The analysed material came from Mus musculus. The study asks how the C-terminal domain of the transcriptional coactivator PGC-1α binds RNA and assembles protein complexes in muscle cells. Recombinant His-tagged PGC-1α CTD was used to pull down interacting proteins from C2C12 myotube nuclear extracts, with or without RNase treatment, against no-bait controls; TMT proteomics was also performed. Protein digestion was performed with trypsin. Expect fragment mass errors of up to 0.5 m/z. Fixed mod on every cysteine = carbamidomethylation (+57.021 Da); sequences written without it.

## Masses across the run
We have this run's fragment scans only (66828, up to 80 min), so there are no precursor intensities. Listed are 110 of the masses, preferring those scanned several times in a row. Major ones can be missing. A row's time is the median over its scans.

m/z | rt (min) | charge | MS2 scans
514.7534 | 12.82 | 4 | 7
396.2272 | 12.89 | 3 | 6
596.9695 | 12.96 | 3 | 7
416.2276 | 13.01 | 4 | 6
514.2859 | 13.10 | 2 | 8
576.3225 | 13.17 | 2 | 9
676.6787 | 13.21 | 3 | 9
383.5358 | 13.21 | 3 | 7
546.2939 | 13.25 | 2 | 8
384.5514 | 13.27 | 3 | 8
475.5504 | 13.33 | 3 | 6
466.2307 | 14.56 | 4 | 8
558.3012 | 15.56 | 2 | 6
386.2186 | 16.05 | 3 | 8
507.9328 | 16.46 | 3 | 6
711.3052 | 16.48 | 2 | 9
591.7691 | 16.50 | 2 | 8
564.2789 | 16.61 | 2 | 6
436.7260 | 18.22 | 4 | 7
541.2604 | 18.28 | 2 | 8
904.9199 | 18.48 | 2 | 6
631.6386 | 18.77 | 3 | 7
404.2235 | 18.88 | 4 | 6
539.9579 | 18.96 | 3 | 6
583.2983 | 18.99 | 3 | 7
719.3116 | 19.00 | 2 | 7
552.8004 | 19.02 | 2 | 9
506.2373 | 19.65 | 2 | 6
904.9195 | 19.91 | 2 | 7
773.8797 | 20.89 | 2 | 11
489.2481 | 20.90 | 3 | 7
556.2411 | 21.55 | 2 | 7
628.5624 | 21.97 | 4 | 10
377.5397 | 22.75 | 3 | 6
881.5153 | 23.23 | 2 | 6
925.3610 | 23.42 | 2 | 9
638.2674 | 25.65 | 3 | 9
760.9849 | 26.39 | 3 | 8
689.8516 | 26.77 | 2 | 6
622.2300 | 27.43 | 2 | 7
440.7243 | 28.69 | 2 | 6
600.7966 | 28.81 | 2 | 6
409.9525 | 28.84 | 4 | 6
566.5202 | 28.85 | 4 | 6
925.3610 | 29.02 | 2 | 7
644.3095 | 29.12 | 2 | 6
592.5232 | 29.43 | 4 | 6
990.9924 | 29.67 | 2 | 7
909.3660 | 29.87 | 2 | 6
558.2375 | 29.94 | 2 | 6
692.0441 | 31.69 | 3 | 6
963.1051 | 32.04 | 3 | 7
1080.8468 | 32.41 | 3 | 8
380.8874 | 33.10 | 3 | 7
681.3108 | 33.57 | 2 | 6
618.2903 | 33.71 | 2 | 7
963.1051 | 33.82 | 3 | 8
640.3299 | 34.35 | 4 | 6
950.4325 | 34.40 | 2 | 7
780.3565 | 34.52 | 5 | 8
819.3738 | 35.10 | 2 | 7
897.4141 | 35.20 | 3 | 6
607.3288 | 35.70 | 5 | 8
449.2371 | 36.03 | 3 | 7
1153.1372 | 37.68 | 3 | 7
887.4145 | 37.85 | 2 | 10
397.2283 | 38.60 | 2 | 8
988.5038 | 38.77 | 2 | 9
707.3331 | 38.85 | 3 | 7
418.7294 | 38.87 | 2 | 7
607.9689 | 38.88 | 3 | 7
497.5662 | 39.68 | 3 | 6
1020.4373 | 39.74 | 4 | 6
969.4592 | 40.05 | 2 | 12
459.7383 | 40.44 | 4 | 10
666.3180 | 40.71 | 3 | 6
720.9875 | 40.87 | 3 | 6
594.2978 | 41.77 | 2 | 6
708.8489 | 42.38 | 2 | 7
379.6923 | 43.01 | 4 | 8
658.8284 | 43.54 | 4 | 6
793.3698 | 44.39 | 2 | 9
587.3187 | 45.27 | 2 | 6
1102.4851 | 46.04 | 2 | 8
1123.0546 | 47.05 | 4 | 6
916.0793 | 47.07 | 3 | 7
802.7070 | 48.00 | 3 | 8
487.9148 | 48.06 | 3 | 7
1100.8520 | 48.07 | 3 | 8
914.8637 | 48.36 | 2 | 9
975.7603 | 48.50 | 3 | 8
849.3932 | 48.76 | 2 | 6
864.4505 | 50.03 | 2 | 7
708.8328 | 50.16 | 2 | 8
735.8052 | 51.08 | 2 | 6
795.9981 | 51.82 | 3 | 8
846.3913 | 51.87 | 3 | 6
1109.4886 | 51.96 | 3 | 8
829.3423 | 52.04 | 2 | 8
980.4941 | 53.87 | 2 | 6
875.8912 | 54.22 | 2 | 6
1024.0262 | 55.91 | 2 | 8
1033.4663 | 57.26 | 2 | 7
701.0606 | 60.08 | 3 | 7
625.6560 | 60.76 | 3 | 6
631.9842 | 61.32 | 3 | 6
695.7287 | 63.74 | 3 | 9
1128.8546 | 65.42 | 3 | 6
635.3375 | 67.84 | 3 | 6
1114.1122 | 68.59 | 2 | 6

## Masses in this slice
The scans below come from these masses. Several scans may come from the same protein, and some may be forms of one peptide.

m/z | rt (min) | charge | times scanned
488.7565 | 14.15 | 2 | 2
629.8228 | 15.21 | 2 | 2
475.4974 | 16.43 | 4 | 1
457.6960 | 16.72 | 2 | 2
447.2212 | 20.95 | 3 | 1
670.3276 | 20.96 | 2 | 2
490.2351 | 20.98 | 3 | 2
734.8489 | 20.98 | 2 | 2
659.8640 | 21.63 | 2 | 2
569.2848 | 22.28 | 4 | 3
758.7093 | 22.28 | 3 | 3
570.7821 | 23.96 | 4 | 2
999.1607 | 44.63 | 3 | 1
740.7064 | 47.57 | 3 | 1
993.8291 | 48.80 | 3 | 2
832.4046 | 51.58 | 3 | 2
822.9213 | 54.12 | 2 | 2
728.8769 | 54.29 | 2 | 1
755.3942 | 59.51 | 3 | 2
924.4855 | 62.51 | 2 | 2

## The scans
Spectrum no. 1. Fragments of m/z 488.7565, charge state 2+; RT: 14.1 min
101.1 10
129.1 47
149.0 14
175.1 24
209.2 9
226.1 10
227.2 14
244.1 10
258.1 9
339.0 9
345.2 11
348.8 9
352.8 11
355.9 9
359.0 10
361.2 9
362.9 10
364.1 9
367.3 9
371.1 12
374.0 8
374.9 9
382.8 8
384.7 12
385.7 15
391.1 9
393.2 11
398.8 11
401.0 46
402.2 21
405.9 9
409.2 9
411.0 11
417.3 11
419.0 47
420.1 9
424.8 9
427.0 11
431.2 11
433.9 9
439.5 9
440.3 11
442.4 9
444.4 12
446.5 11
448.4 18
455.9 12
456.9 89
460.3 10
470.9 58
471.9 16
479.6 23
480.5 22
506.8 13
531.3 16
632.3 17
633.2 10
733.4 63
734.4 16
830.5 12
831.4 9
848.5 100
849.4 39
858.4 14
Best candidate: KDTTEQVR (confidence 99%)
Protein: Ataxin-2 (Atxn2, O70305)
Peak identities: y7 = 848.5, y6 = 733.4, y7 isotope = 849.4, y1 = 175.1, y3 = 402.2, y5 = 632.3, y6 isotope = 734.4, y4 = 531.3, b2-NH3 = 227.2, b3 = 345.2, b2 = 244.1, a1 = 101.1, b2-H2O = 226.1, y7++ = 424.8, y6++ = 367.3

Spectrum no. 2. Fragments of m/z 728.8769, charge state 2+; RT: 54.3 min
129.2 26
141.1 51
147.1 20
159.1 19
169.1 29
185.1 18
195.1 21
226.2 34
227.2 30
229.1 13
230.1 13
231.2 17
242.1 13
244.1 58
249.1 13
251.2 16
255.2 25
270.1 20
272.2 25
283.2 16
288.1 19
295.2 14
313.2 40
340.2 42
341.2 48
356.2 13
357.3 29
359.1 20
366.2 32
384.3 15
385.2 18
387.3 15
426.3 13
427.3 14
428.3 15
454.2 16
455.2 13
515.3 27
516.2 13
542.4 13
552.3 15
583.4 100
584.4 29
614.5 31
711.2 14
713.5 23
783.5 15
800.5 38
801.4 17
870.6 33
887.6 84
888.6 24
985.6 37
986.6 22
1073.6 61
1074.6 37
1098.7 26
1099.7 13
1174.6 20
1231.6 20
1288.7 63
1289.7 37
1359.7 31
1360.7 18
Best candidate: PAGGTWSSVVSGVPR (confidence 90%)
Protein: Ataxin-2 (Atxn2, O70305)
Peak identities: y9 = 887.6, y13 = 1288.7, y10 = 1073.6, a2 = 141.1, y8 = 800.5, y10 isotope = 1074.6, y13 isotope = 1289.7, b3 = 226.2, b5-H2O = 366.2, y6 = 614.5, y14 = 1359.7, y7++ = 357.3, b2 = 169.1, y5 = 515.3, a4 or y2-NH3 = 255.2, y2 = 272.2, y9 isotope = 888.6, y7 = 713.5, y12 = 1231.6, y11 = 1174.6, imm. W = 159.1, y14 isotope = 1360.7, y8 isotope = 801.4, b4 = 283.2, b5 = 384.3, y4 = 428.3, b6-H2O = 552.3, a6 = 542.4, a5 = 356.2

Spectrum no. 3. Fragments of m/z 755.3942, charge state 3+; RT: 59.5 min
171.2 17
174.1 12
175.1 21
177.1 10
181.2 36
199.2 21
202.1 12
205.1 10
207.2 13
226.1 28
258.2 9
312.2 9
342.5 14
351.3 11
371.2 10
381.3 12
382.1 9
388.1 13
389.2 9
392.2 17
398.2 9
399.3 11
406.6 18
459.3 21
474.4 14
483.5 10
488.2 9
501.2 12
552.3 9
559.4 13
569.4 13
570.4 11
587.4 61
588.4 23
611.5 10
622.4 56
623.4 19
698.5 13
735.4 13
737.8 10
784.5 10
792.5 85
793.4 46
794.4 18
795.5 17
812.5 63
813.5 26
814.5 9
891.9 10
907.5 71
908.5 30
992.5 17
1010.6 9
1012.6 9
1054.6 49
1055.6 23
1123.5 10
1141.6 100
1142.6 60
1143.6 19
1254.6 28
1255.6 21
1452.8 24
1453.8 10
Best candidate: NSSKGLPQPTISFDGIYANVR (confidence 99%)
Protein: Ataxin-2 (Atxn2, O70305)
Peak identities: y10 = 1141.6, y7 = 792.5, y8 = 907.5, b8 = 812.5, b6 = 587.4, y10 isotope = 1142.6, y5 = 622.4, y9 = 1054.6, y7 isotope = 793.4, y8 isotope = 908.5, y11 = 1254.6, b8 isotope = 813.5, y13 = 1452.8, y9 isotope = 1055.6, b6 isotope = 588.4, y1 = 175.1, y11 isotope = 1255.6, y4 = 459.3, y5 isotope = 623.4, b10-H2O = 992.5, b5 = 474.4, y3 = 388.1, y6 = 735.4, a6 = 559.4, b6-H2O = 569.4, a2 = 174.1, b2 = 202.1, b4-H2O = 399.3, y13 isotope = 1453.8, b11 or y10-H2O = 1123.5, b10 = 1010.6

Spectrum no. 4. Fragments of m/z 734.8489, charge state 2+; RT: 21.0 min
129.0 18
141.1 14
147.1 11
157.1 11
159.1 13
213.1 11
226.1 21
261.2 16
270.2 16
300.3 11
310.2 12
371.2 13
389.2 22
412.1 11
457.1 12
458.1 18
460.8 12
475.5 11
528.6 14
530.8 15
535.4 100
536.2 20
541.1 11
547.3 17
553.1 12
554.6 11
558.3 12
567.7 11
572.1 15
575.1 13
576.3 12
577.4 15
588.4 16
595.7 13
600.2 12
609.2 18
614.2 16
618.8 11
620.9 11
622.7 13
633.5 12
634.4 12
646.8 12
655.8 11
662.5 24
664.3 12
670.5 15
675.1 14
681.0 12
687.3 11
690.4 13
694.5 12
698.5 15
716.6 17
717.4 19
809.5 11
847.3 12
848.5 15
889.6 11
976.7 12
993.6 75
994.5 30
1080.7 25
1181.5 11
Best candidate: ASETSPSFSKADNK (confidence 99%)
Protein: Ataxin-2 (Atxn2, O70305)
Peak identities: y9 = 993.6, y9 isotope = 994.5, y10 = 1080.7, y6 = 662.5, b4 = 389.2, b3-H2O = 270.2, y2 = 261.2, b2-H2O = 141.1, b4-H2O = 371.2, b2 = 159.1, y7 = 809.5, y1 = 147.1

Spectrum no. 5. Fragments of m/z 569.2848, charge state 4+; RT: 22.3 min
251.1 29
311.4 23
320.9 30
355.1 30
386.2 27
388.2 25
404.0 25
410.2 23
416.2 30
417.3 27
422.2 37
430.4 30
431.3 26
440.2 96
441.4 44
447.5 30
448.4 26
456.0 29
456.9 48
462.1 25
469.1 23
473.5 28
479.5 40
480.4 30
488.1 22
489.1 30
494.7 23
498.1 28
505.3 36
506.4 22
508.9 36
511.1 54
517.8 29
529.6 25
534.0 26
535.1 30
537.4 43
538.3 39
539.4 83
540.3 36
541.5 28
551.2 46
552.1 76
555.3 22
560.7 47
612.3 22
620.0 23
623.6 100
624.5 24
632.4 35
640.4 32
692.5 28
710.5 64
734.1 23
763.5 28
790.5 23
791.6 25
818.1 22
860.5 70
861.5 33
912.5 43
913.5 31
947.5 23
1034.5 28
Best candidate: RGPEVTSQGVQTSSPACKQEK (confidence 99%)
Protein: Ataxin-2 (Atxn2, O70305)
Peak identities: b4 = 440.2, b5 = 539.4, y7 = 860.5, y13++ = 710.5, b9++ = 456.9, b9 = 912.5, y11+++ or b4-H2O = 422.2, b5 isotope = 540.3, y11++ = 632.4, y7 isotope = 861.5, b6 = 640.4, b9 isotope = 913.5, b6++ = 320.9, y9++ = 517.8, y9 = 1034.5, y6 = 763.5, y5 = 692.5, y3-H2O = 386.2, y8 = 947.5, y15++ = 818.1

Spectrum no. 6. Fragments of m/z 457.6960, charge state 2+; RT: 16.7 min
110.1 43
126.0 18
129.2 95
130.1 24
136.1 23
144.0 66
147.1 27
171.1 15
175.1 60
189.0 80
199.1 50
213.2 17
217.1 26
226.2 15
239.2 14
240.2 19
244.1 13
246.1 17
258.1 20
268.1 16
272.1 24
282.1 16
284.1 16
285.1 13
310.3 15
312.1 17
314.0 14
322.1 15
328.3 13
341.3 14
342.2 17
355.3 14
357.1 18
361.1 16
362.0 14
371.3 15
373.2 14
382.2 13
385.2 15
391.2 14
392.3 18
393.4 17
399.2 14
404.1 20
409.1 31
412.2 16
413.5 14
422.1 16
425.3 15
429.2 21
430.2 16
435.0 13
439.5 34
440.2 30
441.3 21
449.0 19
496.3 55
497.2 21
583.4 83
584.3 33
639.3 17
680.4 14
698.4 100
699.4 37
Best candidate: DTDSSYAR (confidence 99%)
Protein: Ataxin-2 (Atxn2, O70305)
Peak identities: y6 = 698.4, y5 = 583.4, a2 = 189.0, y1 = 175.1, y4 = 496.3, b2-H2O = 199.1, y6 isotope = 699.4, y5 isotope = 584.3, y3 = 409.1, b2 = 217.1, imm. Y = 136.1, y4 isotope = 497.2, p-H2O++ = 449.0, y2 = 246.1

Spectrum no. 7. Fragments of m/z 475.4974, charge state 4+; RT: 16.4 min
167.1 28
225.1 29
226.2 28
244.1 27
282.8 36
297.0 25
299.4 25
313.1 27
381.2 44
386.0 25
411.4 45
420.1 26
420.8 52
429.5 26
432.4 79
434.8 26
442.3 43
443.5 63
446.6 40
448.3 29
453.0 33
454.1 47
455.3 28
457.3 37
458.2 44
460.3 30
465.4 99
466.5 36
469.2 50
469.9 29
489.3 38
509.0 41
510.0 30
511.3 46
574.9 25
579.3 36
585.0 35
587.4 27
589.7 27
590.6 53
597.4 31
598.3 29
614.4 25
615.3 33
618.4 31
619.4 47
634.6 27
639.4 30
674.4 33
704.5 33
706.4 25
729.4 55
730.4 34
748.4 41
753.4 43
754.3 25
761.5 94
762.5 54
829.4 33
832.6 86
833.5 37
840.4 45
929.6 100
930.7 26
Best candidate: LQDQRQNSPAGSKENVK (confidence 99%)
Protein: Ataxin-2 (Atxn2, O70305)
Peak identities: y9 = 929.6, y9++ = 465.4, y7 = 761.5, y8 = 832.6, y7 isotope = 762.5, b7++ = 442.3, y10++ = 509.0, y4 = 489.3, y8 isotope = 833.5, y6 = 704.5, y15++ = 829.4, b2-NH3 = 225.1, y9 isotope = 930.7

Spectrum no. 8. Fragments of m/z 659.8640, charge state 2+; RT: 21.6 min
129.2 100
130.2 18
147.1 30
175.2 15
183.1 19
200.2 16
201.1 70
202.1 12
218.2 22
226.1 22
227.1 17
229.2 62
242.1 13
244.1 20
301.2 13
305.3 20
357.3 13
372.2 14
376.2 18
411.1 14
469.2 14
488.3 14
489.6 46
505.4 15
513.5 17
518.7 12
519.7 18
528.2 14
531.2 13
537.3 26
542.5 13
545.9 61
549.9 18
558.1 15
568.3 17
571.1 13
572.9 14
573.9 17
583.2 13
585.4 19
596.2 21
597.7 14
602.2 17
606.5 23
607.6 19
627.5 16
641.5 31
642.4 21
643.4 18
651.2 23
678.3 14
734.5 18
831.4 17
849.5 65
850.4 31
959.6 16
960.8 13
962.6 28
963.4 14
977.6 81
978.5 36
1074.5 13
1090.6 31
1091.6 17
Best candidate: DLIKDKTEASAK (confidence 99%)
Protein: Ataxin-2 (Atxn2, O70305)
Peak identities: y1-H2O = 129.2, y9 = 977.6, a2 = 201.1, y8 = 849.5, b2 = 229.2, y10++ = 545.9, y9++ = 489.6, y9 isotope = 978.5, y10 = 1090.6, y8 isotope = 850.4, y1 = 147.1, y6 = 606.5, p-H2O++ = 651.2, y2 = 218.2, y3 = 305.3, b5 = 585.4, y4 = 376.2, y7 = 734.5, y10 isotope = 1091.6, b5-NH3 = 568.3, y8-H2O = 831.4, y9-H2O = 959.6, y2-H2O = 200.2, y5 = 505.4, y5-NH3 = 488.3

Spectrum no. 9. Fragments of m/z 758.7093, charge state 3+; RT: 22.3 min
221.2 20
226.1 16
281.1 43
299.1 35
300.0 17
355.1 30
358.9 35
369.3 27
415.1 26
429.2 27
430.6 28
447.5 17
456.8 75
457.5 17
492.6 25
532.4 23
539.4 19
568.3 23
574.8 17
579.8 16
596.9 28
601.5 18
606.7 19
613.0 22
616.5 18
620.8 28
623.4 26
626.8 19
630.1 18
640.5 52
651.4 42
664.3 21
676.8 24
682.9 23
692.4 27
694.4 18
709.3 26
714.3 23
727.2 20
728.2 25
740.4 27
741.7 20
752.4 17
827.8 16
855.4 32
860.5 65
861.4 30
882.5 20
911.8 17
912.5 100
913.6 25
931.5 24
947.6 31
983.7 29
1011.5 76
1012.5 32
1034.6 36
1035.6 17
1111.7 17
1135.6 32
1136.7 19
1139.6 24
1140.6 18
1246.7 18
The same neutral mass as scan 5, in a different charge state and at about the same time. Shared peaks include scan 5's b5, b9, b9++, y5, y7, y8 and y9.
Best candidate: RGPEVTSQGVQTSSPACKQEK (confidence 99%)
Protein: Ataxin-2 (Atxn2, O70305)
Peak identities: b9 = 912.5, b10 = 1011.5, b9++ = 456.8, y7 = 860.5, y9 = 1034.6, y10 = 1135.6, b8 = 855.4, b10 isotope = 1012.5, y8 = 947.6, y7 isotope = 861.4, b12++ = 620.8, y5 = 692.4, b6-NH3 or y11-H2O++ = 623.4, b9 isotope = 913.6, b11 = 1139.6, y10++ = 568.3, y4 = 532.4, b13++ = 664.3, b5 = 539.4, y10 isotope = 1136.7, b11 isotope = 1140.6, y9 isotope = 1035.6

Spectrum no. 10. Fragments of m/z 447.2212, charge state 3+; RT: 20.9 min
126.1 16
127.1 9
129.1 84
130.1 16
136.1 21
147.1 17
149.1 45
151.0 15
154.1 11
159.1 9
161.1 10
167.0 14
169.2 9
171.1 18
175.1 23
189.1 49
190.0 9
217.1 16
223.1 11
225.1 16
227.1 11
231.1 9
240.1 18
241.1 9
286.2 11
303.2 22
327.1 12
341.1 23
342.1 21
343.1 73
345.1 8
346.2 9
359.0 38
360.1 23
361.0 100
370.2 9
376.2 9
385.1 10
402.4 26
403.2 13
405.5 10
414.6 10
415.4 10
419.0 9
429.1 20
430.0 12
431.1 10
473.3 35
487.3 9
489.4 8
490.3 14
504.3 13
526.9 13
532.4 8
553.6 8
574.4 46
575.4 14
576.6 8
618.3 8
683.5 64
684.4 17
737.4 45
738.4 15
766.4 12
Best candidate: SEEEKYTAVQR (confidence 99%)
Protein: Ataxin-2 (Atxn2, O70305)
Peak identities: a2 = 189.1, y5 = 574.4, y6 = 737.4, y4 = 473.3, y3 = 402.4, y1 = 175.1, y2 = 303.2, imm. Y = 136.1, b2 = 217.1, y6 isotope = 738.4, y5 isotope = 575.4, b6 = 766.4, y2-NH3 = 286.2, b3 = 346.2

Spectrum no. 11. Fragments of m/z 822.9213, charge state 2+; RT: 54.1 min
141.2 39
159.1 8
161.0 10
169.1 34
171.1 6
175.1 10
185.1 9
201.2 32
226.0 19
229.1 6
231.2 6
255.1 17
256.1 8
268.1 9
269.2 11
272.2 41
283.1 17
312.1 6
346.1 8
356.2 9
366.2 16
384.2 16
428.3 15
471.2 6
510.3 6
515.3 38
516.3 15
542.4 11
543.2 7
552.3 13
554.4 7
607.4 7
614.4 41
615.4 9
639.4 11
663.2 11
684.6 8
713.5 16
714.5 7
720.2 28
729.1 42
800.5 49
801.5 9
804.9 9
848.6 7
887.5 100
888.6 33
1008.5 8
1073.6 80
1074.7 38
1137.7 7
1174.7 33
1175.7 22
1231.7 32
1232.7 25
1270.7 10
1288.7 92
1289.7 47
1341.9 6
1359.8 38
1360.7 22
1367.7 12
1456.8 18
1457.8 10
Against scan 2, this peptide measures about 188.09 Da heavier. Shared peaks include that scan's y7, y8, y9, y10, y11, y12, y13 and y14. Shifted by that mass: that scan's b4 to 471.2 (b6 here).
Best candidate: TSPAGGTWSSVVSGVPR (confidence 99%)
Protein: Ataxin-2 (Atxn2, O70305)
Peak identities: y9 = 887.5, y13 = 1288.7, y10 = 1073.6, y8 = 800.5, y13 isotope = 1289.7, y15++ = 729.1, y2 = 272.2, y6 = 614.4, y5 = 515.3, y10 isotope = 1074.7, y14 = 1359.8, y9 isotope = 888.6, y11 = 1174.7, y12 = 1231.7, y15-H2O++ = 720.2, y12 isotope = 1232.7, y14 isotope = 1360.7, y11 isotope = 1175.7, y15 = 1456.8, y2-NH3 = 255.1, y7 = 713.5, y5 isotope = 516.3, y4 = 428.3, b3-NH3 = 269.2, a2 = 161.0, y15 isotope = 1457.8, y13-H2O = 1270.7, y1 = 175.1, y8 isotope = 801.5, y6 isotope = 615.4, b3-H2O = 268.1, imm. W = 159.1, b7-H2O = 554.4, y12-H2O++ = 607.4, y7 isotope = 714.5, b2-H2O = 171.1, b6 = 471.2, y14-H2O = 1341.9

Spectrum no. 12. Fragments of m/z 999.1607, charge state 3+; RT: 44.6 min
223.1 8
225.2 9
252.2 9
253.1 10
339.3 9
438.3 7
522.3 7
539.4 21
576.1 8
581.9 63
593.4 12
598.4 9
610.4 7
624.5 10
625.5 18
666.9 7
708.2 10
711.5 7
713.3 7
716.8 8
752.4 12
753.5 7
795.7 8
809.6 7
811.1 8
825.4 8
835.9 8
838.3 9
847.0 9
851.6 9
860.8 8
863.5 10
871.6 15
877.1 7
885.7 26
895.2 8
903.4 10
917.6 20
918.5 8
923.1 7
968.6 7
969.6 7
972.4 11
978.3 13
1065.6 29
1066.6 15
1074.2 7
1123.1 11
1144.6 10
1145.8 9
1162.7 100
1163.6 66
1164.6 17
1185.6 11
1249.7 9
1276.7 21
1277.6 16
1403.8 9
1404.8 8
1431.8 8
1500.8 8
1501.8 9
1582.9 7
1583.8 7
Best candidate: VSAGR[+14.0157]GSM[+15.9949]SSGLEFVSHNPPSEAAAPPVAR (confidence 25%) or VSAGRGSM[+15.9949]SSGLE[+14.0157]FVSHNPPSEAAAPPVAR (confidence 5%) or another sequence or form (confidence 70%)
Same sequence; the site is what is uncertain.
Protein: Ataxin-2 (Atxn2, O70305), if the peptide is right
Peak identities, assuming the first: y12 = 1162.7, y12 isotope = 1163.6, y12++ = 581.9, y11 = 1065.6, y5 = 539.4, y13 = 1276.7, b18++ = 917.6, b13++ = 625.5, y11 isotope = 1066.6, y6-NH3 = 593.4, y8 = 752.4, b9 = 863.5, y12-H2O = 1144.6, b13 = 1249.7, y15 isotope = 1501.8, b17-H2O++ = 851.6, y12-H2O isotope = 1145.8, b17++ = 860.8, y15 = 1500.8, y5-NH3 = 522.3, y8 isotope = 753.5, y10 = 968.6, y6 = 610.4

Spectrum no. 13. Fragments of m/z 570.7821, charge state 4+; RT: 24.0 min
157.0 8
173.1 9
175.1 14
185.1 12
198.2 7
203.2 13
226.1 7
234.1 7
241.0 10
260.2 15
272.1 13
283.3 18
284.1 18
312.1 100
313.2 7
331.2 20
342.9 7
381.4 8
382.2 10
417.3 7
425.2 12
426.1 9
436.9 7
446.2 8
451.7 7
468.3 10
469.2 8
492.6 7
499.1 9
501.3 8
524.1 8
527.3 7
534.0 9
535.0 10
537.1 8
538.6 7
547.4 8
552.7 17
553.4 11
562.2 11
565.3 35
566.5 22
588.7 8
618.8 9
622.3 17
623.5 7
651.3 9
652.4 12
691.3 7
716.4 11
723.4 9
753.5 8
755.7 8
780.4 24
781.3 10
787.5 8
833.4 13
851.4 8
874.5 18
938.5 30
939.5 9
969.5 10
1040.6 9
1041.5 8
Best candidate: QNSPAGSKENVKASETSPSFSK (confidence 99%)
Protein: Ataxin-2 (Atxn2, O70305)
Peak identities: b3-H2O = 312.1, y5 = 565.3, y5++ = 283.3, y6 = 652.4, y4 = 468.3, y9 = 969.5, y18+++ = 618.8, y19+++ = 651.3, y10 = 1040.6, y5-H2O or y15+++ = 547.4, y3 = 381.4, b2-NH3 = 226.1, y2 = 234.1, a6 = 527.3

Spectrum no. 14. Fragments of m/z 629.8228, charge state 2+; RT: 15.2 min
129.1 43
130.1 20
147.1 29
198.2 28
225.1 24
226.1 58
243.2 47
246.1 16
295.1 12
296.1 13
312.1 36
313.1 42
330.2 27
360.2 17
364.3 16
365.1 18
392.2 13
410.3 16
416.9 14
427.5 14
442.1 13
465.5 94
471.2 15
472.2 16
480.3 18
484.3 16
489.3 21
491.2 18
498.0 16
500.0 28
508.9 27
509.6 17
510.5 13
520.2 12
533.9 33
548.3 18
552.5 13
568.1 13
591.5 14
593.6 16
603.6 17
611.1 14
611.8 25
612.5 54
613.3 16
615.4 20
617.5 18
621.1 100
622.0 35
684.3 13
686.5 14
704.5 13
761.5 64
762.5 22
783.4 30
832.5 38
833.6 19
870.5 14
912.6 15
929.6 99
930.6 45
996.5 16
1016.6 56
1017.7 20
Compared with scan 7, the neutral mass is about 640.33 Da lighter. The peaks in common include that scan's y4, y6, y7, y8, y9, y9++ and y10++.
Best candidate: QNSPAGSKENVK (confidence 99%)
Protein: Ataxin-2 (Atxn2, O70305)
Peak identities: p-H2O++ = 621.1, y9 = 929.6, y9++ = 465.5, y7 = 761.5, b2-NH3 = 226.1, y10 = 1016.6, b2 = 243.2, y9 isotope = 930.6, y1-H2O = 129.1, b3-NH3 = 313.1, y8 = 832.5, b3-H2O = 312.1, y1 = 147.1, b3 = 330.2, y10++ = 508.9, b2-H2O = 225.1, y7 isotope = 762.5, y4 = 489.3, y10 isotope = 1017.7, y8 isotope = 833.6, y5 = 617.5, b5-H2O = 480.3, y3 = 360.2, y2 = 246.1, b10-NH3 = 996.5, b4-NH3 = 410.3, y9-NH3 = 912.6, y8++ = 416.9, y6 = 704.5

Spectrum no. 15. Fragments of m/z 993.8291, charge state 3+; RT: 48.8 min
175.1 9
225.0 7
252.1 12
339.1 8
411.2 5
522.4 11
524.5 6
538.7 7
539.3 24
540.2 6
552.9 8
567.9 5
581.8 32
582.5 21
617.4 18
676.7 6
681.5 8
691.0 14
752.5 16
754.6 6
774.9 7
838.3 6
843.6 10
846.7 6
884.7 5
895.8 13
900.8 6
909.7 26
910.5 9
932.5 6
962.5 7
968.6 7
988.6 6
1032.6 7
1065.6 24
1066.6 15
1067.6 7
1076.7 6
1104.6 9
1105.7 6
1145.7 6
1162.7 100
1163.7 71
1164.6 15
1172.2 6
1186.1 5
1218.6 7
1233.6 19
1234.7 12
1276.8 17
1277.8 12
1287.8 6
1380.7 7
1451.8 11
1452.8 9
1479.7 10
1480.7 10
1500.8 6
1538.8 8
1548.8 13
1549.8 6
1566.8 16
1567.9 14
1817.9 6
Best candidate: VSAGR[+14.0157]GSMSSGLEFVSHNPPSEAAAPPVAR (confidence 35%) or another sequence or form (confidence 65%)
Protein: Ataxin-2 (Atxn2, O70305), if the peptide is right
Peak identities: y12 = 1162.7, y12 isotope = 1163.7, y12++ = 581.8, b18++ = 909.7, y11 = 1065.6, y5 = 539.3, b13 = 1233.6, b13++ = 617.4, y13 = 1276.8, b16 = 1566.8, y8 = 752.5, y11 isotope = 1066.6, b14++ = 691.0, b16 isotope = 1567.9, b16-H2O = 1548.8, b13 isotope = 1234.7, y13 isotope = 1277.8, a15 = 1451.8, y5-NH3 = 522.4, b15 = 1479.7, b17-H2O++ = 843.6, b15 isotope = 1480.7, y1 = 175.1, b12 = 1104.6, b12++ = 552.9, y7 = 681.5, b16-H2O++ = 774.9, b14 = 1380.7, y10 = 968.6, y15 = 1500.8, y5 isotope = 540.2, b18 = 1817.9, y12-NH3 = 1145.7

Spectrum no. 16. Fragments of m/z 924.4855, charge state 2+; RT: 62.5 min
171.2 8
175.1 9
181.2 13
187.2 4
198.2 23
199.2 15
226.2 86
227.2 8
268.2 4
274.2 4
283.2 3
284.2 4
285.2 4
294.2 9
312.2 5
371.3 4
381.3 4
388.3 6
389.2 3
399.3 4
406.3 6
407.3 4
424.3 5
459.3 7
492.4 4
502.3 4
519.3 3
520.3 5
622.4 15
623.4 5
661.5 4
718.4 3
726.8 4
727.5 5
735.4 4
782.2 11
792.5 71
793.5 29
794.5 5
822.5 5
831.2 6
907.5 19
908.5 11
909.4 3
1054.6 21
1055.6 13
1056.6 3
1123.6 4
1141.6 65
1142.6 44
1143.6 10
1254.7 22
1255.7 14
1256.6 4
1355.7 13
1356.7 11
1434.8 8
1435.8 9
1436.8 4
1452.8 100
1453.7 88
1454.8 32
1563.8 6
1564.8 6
Relative to scan 3, the neutral mass is about 416.20 Da lighter. The peaks in common include that scan's y5, y6, y7, y8, y9, y10, y11 and y13. Shifted by that mass: that scan's b6 to 171.2 (b2 here).
Best candidate: GLPQPTISFDGIYANVR (confidence 99%)
Protein: Ataxin-2 (Atxn2, O70305)
Peak identities: y13 = 1452.8, y13 isotope = 1453.7, y7 = 792.5, y10 = 1141.6, y10 isotope = 1142.6, y7 isotope = 793.5, y11 = 1254.7, y9 = 1054.6, y8 = 907.5, y5 = 622.4, y11 isotope = 1255.7, y12 = 1355.7, y9 isotope = 1055.6, y8 isotope = 908.5, y14-H2O++ = 782.2, y12 isotope = 1356.7, y1 = 175.1, y13-NH3 = 1435.8, b2 = 171.2, y13-H2O = 1434.8, y4 = 459.3, y3 = 388.3, y14-NH3 = 1563.8, y14-NH3 isotope = 1564.8, y5 isotope = 623.4, b8 = 794.5, y2 = 274.2, b3 = 268.2, y3-NH3 = 371.3, y6 = 735.4, y13-NH3 isotope = 1436.8, y10-H2O = 1123.6, y6-NH3 = 718.4

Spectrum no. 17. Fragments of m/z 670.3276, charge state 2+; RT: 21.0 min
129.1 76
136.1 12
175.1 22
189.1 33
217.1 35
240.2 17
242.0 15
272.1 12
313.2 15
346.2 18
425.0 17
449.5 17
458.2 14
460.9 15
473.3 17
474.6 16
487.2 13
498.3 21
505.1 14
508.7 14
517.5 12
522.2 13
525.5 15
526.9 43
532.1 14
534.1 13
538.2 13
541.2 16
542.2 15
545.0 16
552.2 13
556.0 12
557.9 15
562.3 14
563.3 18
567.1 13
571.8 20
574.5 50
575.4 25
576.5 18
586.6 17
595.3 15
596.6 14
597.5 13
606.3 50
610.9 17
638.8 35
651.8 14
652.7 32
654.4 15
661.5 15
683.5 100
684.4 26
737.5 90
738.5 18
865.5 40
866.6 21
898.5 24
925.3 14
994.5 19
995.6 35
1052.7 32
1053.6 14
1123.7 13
Same neutral mass as scan 10, at another charge and at about the same time. The peaks in common include scan 10's b2, b3, y1, y4, y5 and y6.
Best candidate: SEEEKYTAVQR (confidence 99%)
Protein: Ataxin-2 (Atxn2, O70305)
Peak identities: y6 = 737.5, y5 = 574.5, y7 = 865.5, b2 = 217.1, a2 = 189.1, y5 isotope = 575.4, y1 = 175.1, y7 isotope = 866.6, y8 = 994.5, y6 isotope = 738.5, b3 = 346.2, y4 = 473.3, p-H2O++ = 661.5, y9++ = 562.3, y9 = 1123.7, imm. Y = 136.1

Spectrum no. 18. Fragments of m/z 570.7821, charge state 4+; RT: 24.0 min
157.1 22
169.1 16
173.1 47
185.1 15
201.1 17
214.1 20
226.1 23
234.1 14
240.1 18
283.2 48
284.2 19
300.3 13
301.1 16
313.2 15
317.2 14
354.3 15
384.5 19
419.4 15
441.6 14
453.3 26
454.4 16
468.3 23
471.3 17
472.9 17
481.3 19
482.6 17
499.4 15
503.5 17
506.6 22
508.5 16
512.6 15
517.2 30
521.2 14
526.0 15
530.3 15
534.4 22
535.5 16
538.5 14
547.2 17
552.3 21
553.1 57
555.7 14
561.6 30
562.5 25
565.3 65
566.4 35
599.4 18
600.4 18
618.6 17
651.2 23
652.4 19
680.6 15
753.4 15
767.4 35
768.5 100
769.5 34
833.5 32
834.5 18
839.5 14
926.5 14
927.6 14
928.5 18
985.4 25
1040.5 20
The same precursor as scan 13 and at about the same time. Shared peaks include scan 13's y2, y4, y5, y5++ and y10.
Best candidate: QNSPAGSKENVKASETSPSFSK (confidence 99%)
Protein: Ataxin-2 (Atxn2, O70305)
Peak identities: y5 = 565.3, y5++ = 283.2, y4 = 468.3, b2-NH3 = 226.1, y10 = 1040.5, b5-NH3 = 481.3, y7 = 753.4, b3-NH3 = 313.2, y2 = 234.1, y18++ = 927.6

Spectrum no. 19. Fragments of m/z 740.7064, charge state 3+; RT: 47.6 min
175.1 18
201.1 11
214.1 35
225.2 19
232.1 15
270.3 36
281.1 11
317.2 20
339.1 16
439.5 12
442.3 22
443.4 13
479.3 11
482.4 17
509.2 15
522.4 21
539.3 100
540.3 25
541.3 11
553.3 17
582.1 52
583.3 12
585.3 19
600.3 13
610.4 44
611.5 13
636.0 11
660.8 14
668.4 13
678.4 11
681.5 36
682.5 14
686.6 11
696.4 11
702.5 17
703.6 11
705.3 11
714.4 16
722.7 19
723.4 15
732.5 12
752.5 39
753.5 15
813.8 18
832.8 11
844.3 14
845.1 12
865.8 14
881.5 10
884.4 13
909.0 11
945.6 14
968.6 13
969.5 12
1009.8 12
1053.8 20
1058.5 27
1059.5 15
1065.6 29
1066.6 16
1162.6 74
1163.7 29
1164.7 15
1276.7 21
Best candidate: SSGLEFVSHNPPSEAAAPPVAR (confidence 99%)
Protein: Ataxin-2 (Atxn2, O70305)
Peak identities: y5 = 539.3, y12 = 1162.6, y12++ = 582.1, y6 = 610.4, y8 = 752.5, y7 = 681.5, y5++ = 270.3, b3-H2O = 214.1, y11 = 1065.6, y12 isotope = 1163.7, b10 = 1058.5, y5 isotope = 540.3, y4 = 442.3, y13 = 1276.7, a4 = 317.2, y1 or b2 = 175.1, y11 isotope = 1066.6, y8 isotope = 753.5, b10 isotope = 1059.5, b3 = 232.1, y7 isotope = 682.5, y6 isotope = 611.5, y10 = 968.6, y9 = 881.5

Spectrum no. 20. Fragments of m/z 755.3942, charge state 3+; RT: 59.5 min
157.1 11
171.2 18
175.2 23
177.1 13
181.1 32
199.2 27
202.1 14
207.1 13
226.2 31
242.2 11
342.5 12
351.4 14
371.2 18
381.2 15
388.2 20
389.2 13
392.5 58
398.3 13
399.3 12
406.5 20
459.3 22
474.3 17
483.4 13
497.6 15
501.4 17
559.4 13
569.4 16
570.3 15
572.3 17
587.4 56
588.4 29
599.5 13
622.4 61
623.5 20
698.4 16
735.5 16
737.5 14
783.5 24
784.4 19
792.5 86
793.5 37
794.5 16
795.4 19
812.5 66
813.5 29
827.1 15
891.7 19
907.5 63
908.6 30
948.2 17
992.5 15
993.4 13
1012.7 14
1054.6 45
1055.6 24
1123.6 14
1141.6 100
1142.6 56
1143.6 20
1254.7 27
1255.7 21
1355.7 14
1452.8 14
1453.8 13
The same precursor as scan 3 and at about the same time. Recurring here: scan 3's y5, y6, y7, y8, y9, y10, y11 and y13.
Best candidate: NSSKGLPQPTISFDGIYANVR (confidence 99%)
Protein: Ataxin-2 (Atxn2, O70305)
Peak identities: y10 = 1141.6, y7 = 792.5, b8 = 812.5, y8 = 907.5, y5 = 622.4, b6 = 587.4, y10 isotope = 1142.6, y9 = 1054.6, y7 isotope = 793.5, y8 isotope = 908.6, b8 isotope = 813.5, b6 isotope = 588.4, y11 = 1254.7, y9 isotope = 1055.6, y1 = 175.2, y4 = 459.3, y11 isotope = 1255.7, y3 = 388.2, y5 isotope = 623.5, b8-NH3 = 795.4, b5 = 474.3, b6-H2O = 569.4, y6 = 735.5, b10-H2O = 992.5, b11 = 1123.6, y12 = 1355.7, b2 = 202.1, y13 = 1452.8, y13 isotope = 1453.8, a6 = 559.4

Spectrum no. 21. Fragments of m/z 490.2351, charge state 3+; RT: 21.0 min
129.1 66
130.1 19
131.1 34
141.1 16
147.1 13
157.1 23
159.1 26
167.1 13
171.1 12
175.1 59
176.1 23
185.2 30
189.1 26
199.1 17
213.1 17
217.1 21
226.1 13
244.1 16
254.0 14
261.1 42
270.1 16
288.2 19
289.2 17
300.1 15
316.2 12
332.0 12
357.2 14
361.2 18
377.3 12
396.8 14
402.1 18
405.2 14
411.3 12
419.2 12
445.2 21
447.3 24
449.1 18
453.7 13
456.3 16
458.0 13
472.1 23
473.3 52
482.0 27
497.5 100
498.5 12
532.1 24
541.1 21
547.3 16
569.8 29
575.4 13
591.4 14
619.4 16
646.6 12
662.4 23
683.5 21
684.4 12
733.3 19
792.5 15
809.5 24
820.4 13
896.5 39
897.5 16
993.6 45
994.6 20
Same neutral mass as scan 4, at another charge and at about the same time. Shared peaks include that scan's b2, y1, y2, y6, y7 and y9.
Best candidate: ASETSPSFSKADNK (confidence 99%)
Protein: Ataxin-2 (Atxn2, O70305)
Peak identities: y9++ = 497.5, y1-H2O = 129.1, y9 = 993.6, y2 = 261.1, y8 = 896.5, a2 = 131.1, b2 = 159.1, y4 = 447.3, y7 = 809.5, y6 = 662.4, y10++ = 541.1, y9 isotope = 994.6, b3 = 288.2, y2-NH3 = 244.1, b11++ = 547.3, b2-H2O = 141.1, y8 isotope = 897.5, y7++ = 405.2, y11++ = 591.4, y1 = 147.1, y5 = 575.4

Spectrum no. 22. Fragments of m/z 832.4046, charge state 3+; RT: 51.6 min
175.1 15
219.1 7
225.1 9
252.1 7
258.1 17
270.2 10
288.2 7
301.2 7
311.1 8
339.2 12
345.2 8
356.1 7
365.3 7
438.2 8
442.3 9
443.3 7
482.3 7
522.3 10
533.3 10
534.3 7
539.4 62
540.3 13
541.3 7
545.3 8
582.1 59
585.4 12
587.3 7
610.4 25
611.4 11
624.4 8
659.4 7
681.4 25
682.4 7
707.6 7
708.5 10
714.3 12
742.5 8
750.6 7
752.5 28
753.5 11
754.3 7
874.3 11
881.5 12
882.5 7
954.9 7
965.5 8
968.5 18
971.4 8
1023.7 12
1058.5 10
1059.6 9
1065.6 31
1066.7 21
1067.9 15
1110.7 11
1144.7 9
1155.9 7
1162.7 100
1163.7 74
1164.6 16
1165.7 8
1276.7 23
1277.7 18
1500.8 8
Against scan 19, this peptide measures about 275.09 Da heavier. Recurring here: that scan's y7, y8, y9, y10, y11, y12, y12++ and y13.
Best candidate: GSMSSGLEFVSHNPPSEAAAPPVAR (confidence 99%)
Protein: Ataxin-2 (Atxn2, O70305)
Peak identities: y12 = 1162.7, y12 isotope = 1163.7, y5 = 539.4, y12++ = 582.1, y11 = 1065.6, y8 = 752.5, y6 = 610.4, y7 = 681.4, y13 = 1276.7, y11 isotope = 1066.7, y10 = 968.5, y13 isotope = 1277.7, b3-H2O = 258.1, y1 = 175.1, y5 isotope = 540.3, y20++ = 1023.7, y9 = 881.5, y22++ = 1110.7, y8 isotope = 753.5, y6 isotope = 611.4, y17++ = 874.3, y5-NH3 = 522.3, y5++ = 270.2, y11++ = 533.3, y4 = 442.3, y12-H2O = 1144.7, y15 = 1500.8, y7 isotope = 682.4, y14++ = 707.6, y9 isotope = 882.5

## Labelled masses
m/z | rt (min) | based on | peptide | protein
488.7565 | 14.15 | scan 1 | KDTTEQVR | Atxn2
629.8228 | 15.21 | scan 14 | QNSPAGSKENVK | Atxn2
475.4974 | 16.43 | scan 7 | LQDQRQNSPAGSKENVK | Atxn2
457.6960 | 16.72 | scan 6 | DTDSSYAR | Atxn2
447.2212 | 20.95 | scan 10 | SEEEKYTAVQR | Atxn2
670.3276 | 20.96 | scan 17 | SEEEKYTAVQR | Atxn2
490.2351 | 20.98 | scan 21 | ASETSPSFSKADNK | Atxn2
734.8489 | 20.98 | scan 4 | ASETSPSFSKADNK | Atxn2
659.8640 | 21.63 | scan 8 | DLIKDKTEASAK | Atxn2
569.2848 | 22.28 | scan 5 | RGPEVTSQGVQTSSPACKQEK | Atxn2
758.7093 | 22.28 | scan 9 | RGPEVTSQGVQTSSPACKQEK | Atxn2
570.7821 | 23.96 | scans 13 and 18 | QNSPAGSKENVKASETSPSFSK | Atxn2
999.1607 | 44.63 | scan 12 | VSAGR[+14.0157]GSM[+15.9949]SSGLEFVSHNPPSEAAAPPVAR (only a guess) | Atxn2, if the peptide is right
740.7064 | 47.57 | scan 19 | SSGLEFVSHNPPSEAAAPPVAR | Atxn2
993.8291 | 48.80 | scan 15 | VSAGR[+14.0157]GSMSSGLEFVSHNPPSEAAAPPVAR (only a guess) | Atxn2, if the peptide is right
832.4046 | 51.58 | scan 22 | GSMSSGLEFVSHNPPSEAAAPPVAR | Atxn2
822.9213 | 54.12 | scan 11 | TSPAGGTWSSVVSGVPR | Atxn2
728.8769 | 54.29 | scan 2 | PAGGTWSSVVSGVPR | Atxn2
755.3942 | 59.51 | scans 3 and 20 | NSSKGLPQPTISFDGIYANVR | Atxn2
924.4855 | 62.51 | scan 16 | GLPQPTISFDGIYANVR | Atxn2

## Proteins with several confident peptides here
- Scans 1, 2, 3, 4, 5, 6, 7, 8, 9, 10, 11, 13, 14, 16, 17, 18, 19, 20, 21 and 22: 15 peptides of Ataxin-2 (Atxn2, O70305). These scans cover residues 217-237, 312-319, 435-445, 610-651, 720-750, 799-810, 847-867 and 874-881 of its 1285 residues. Scans 12 and 15 may belong here too.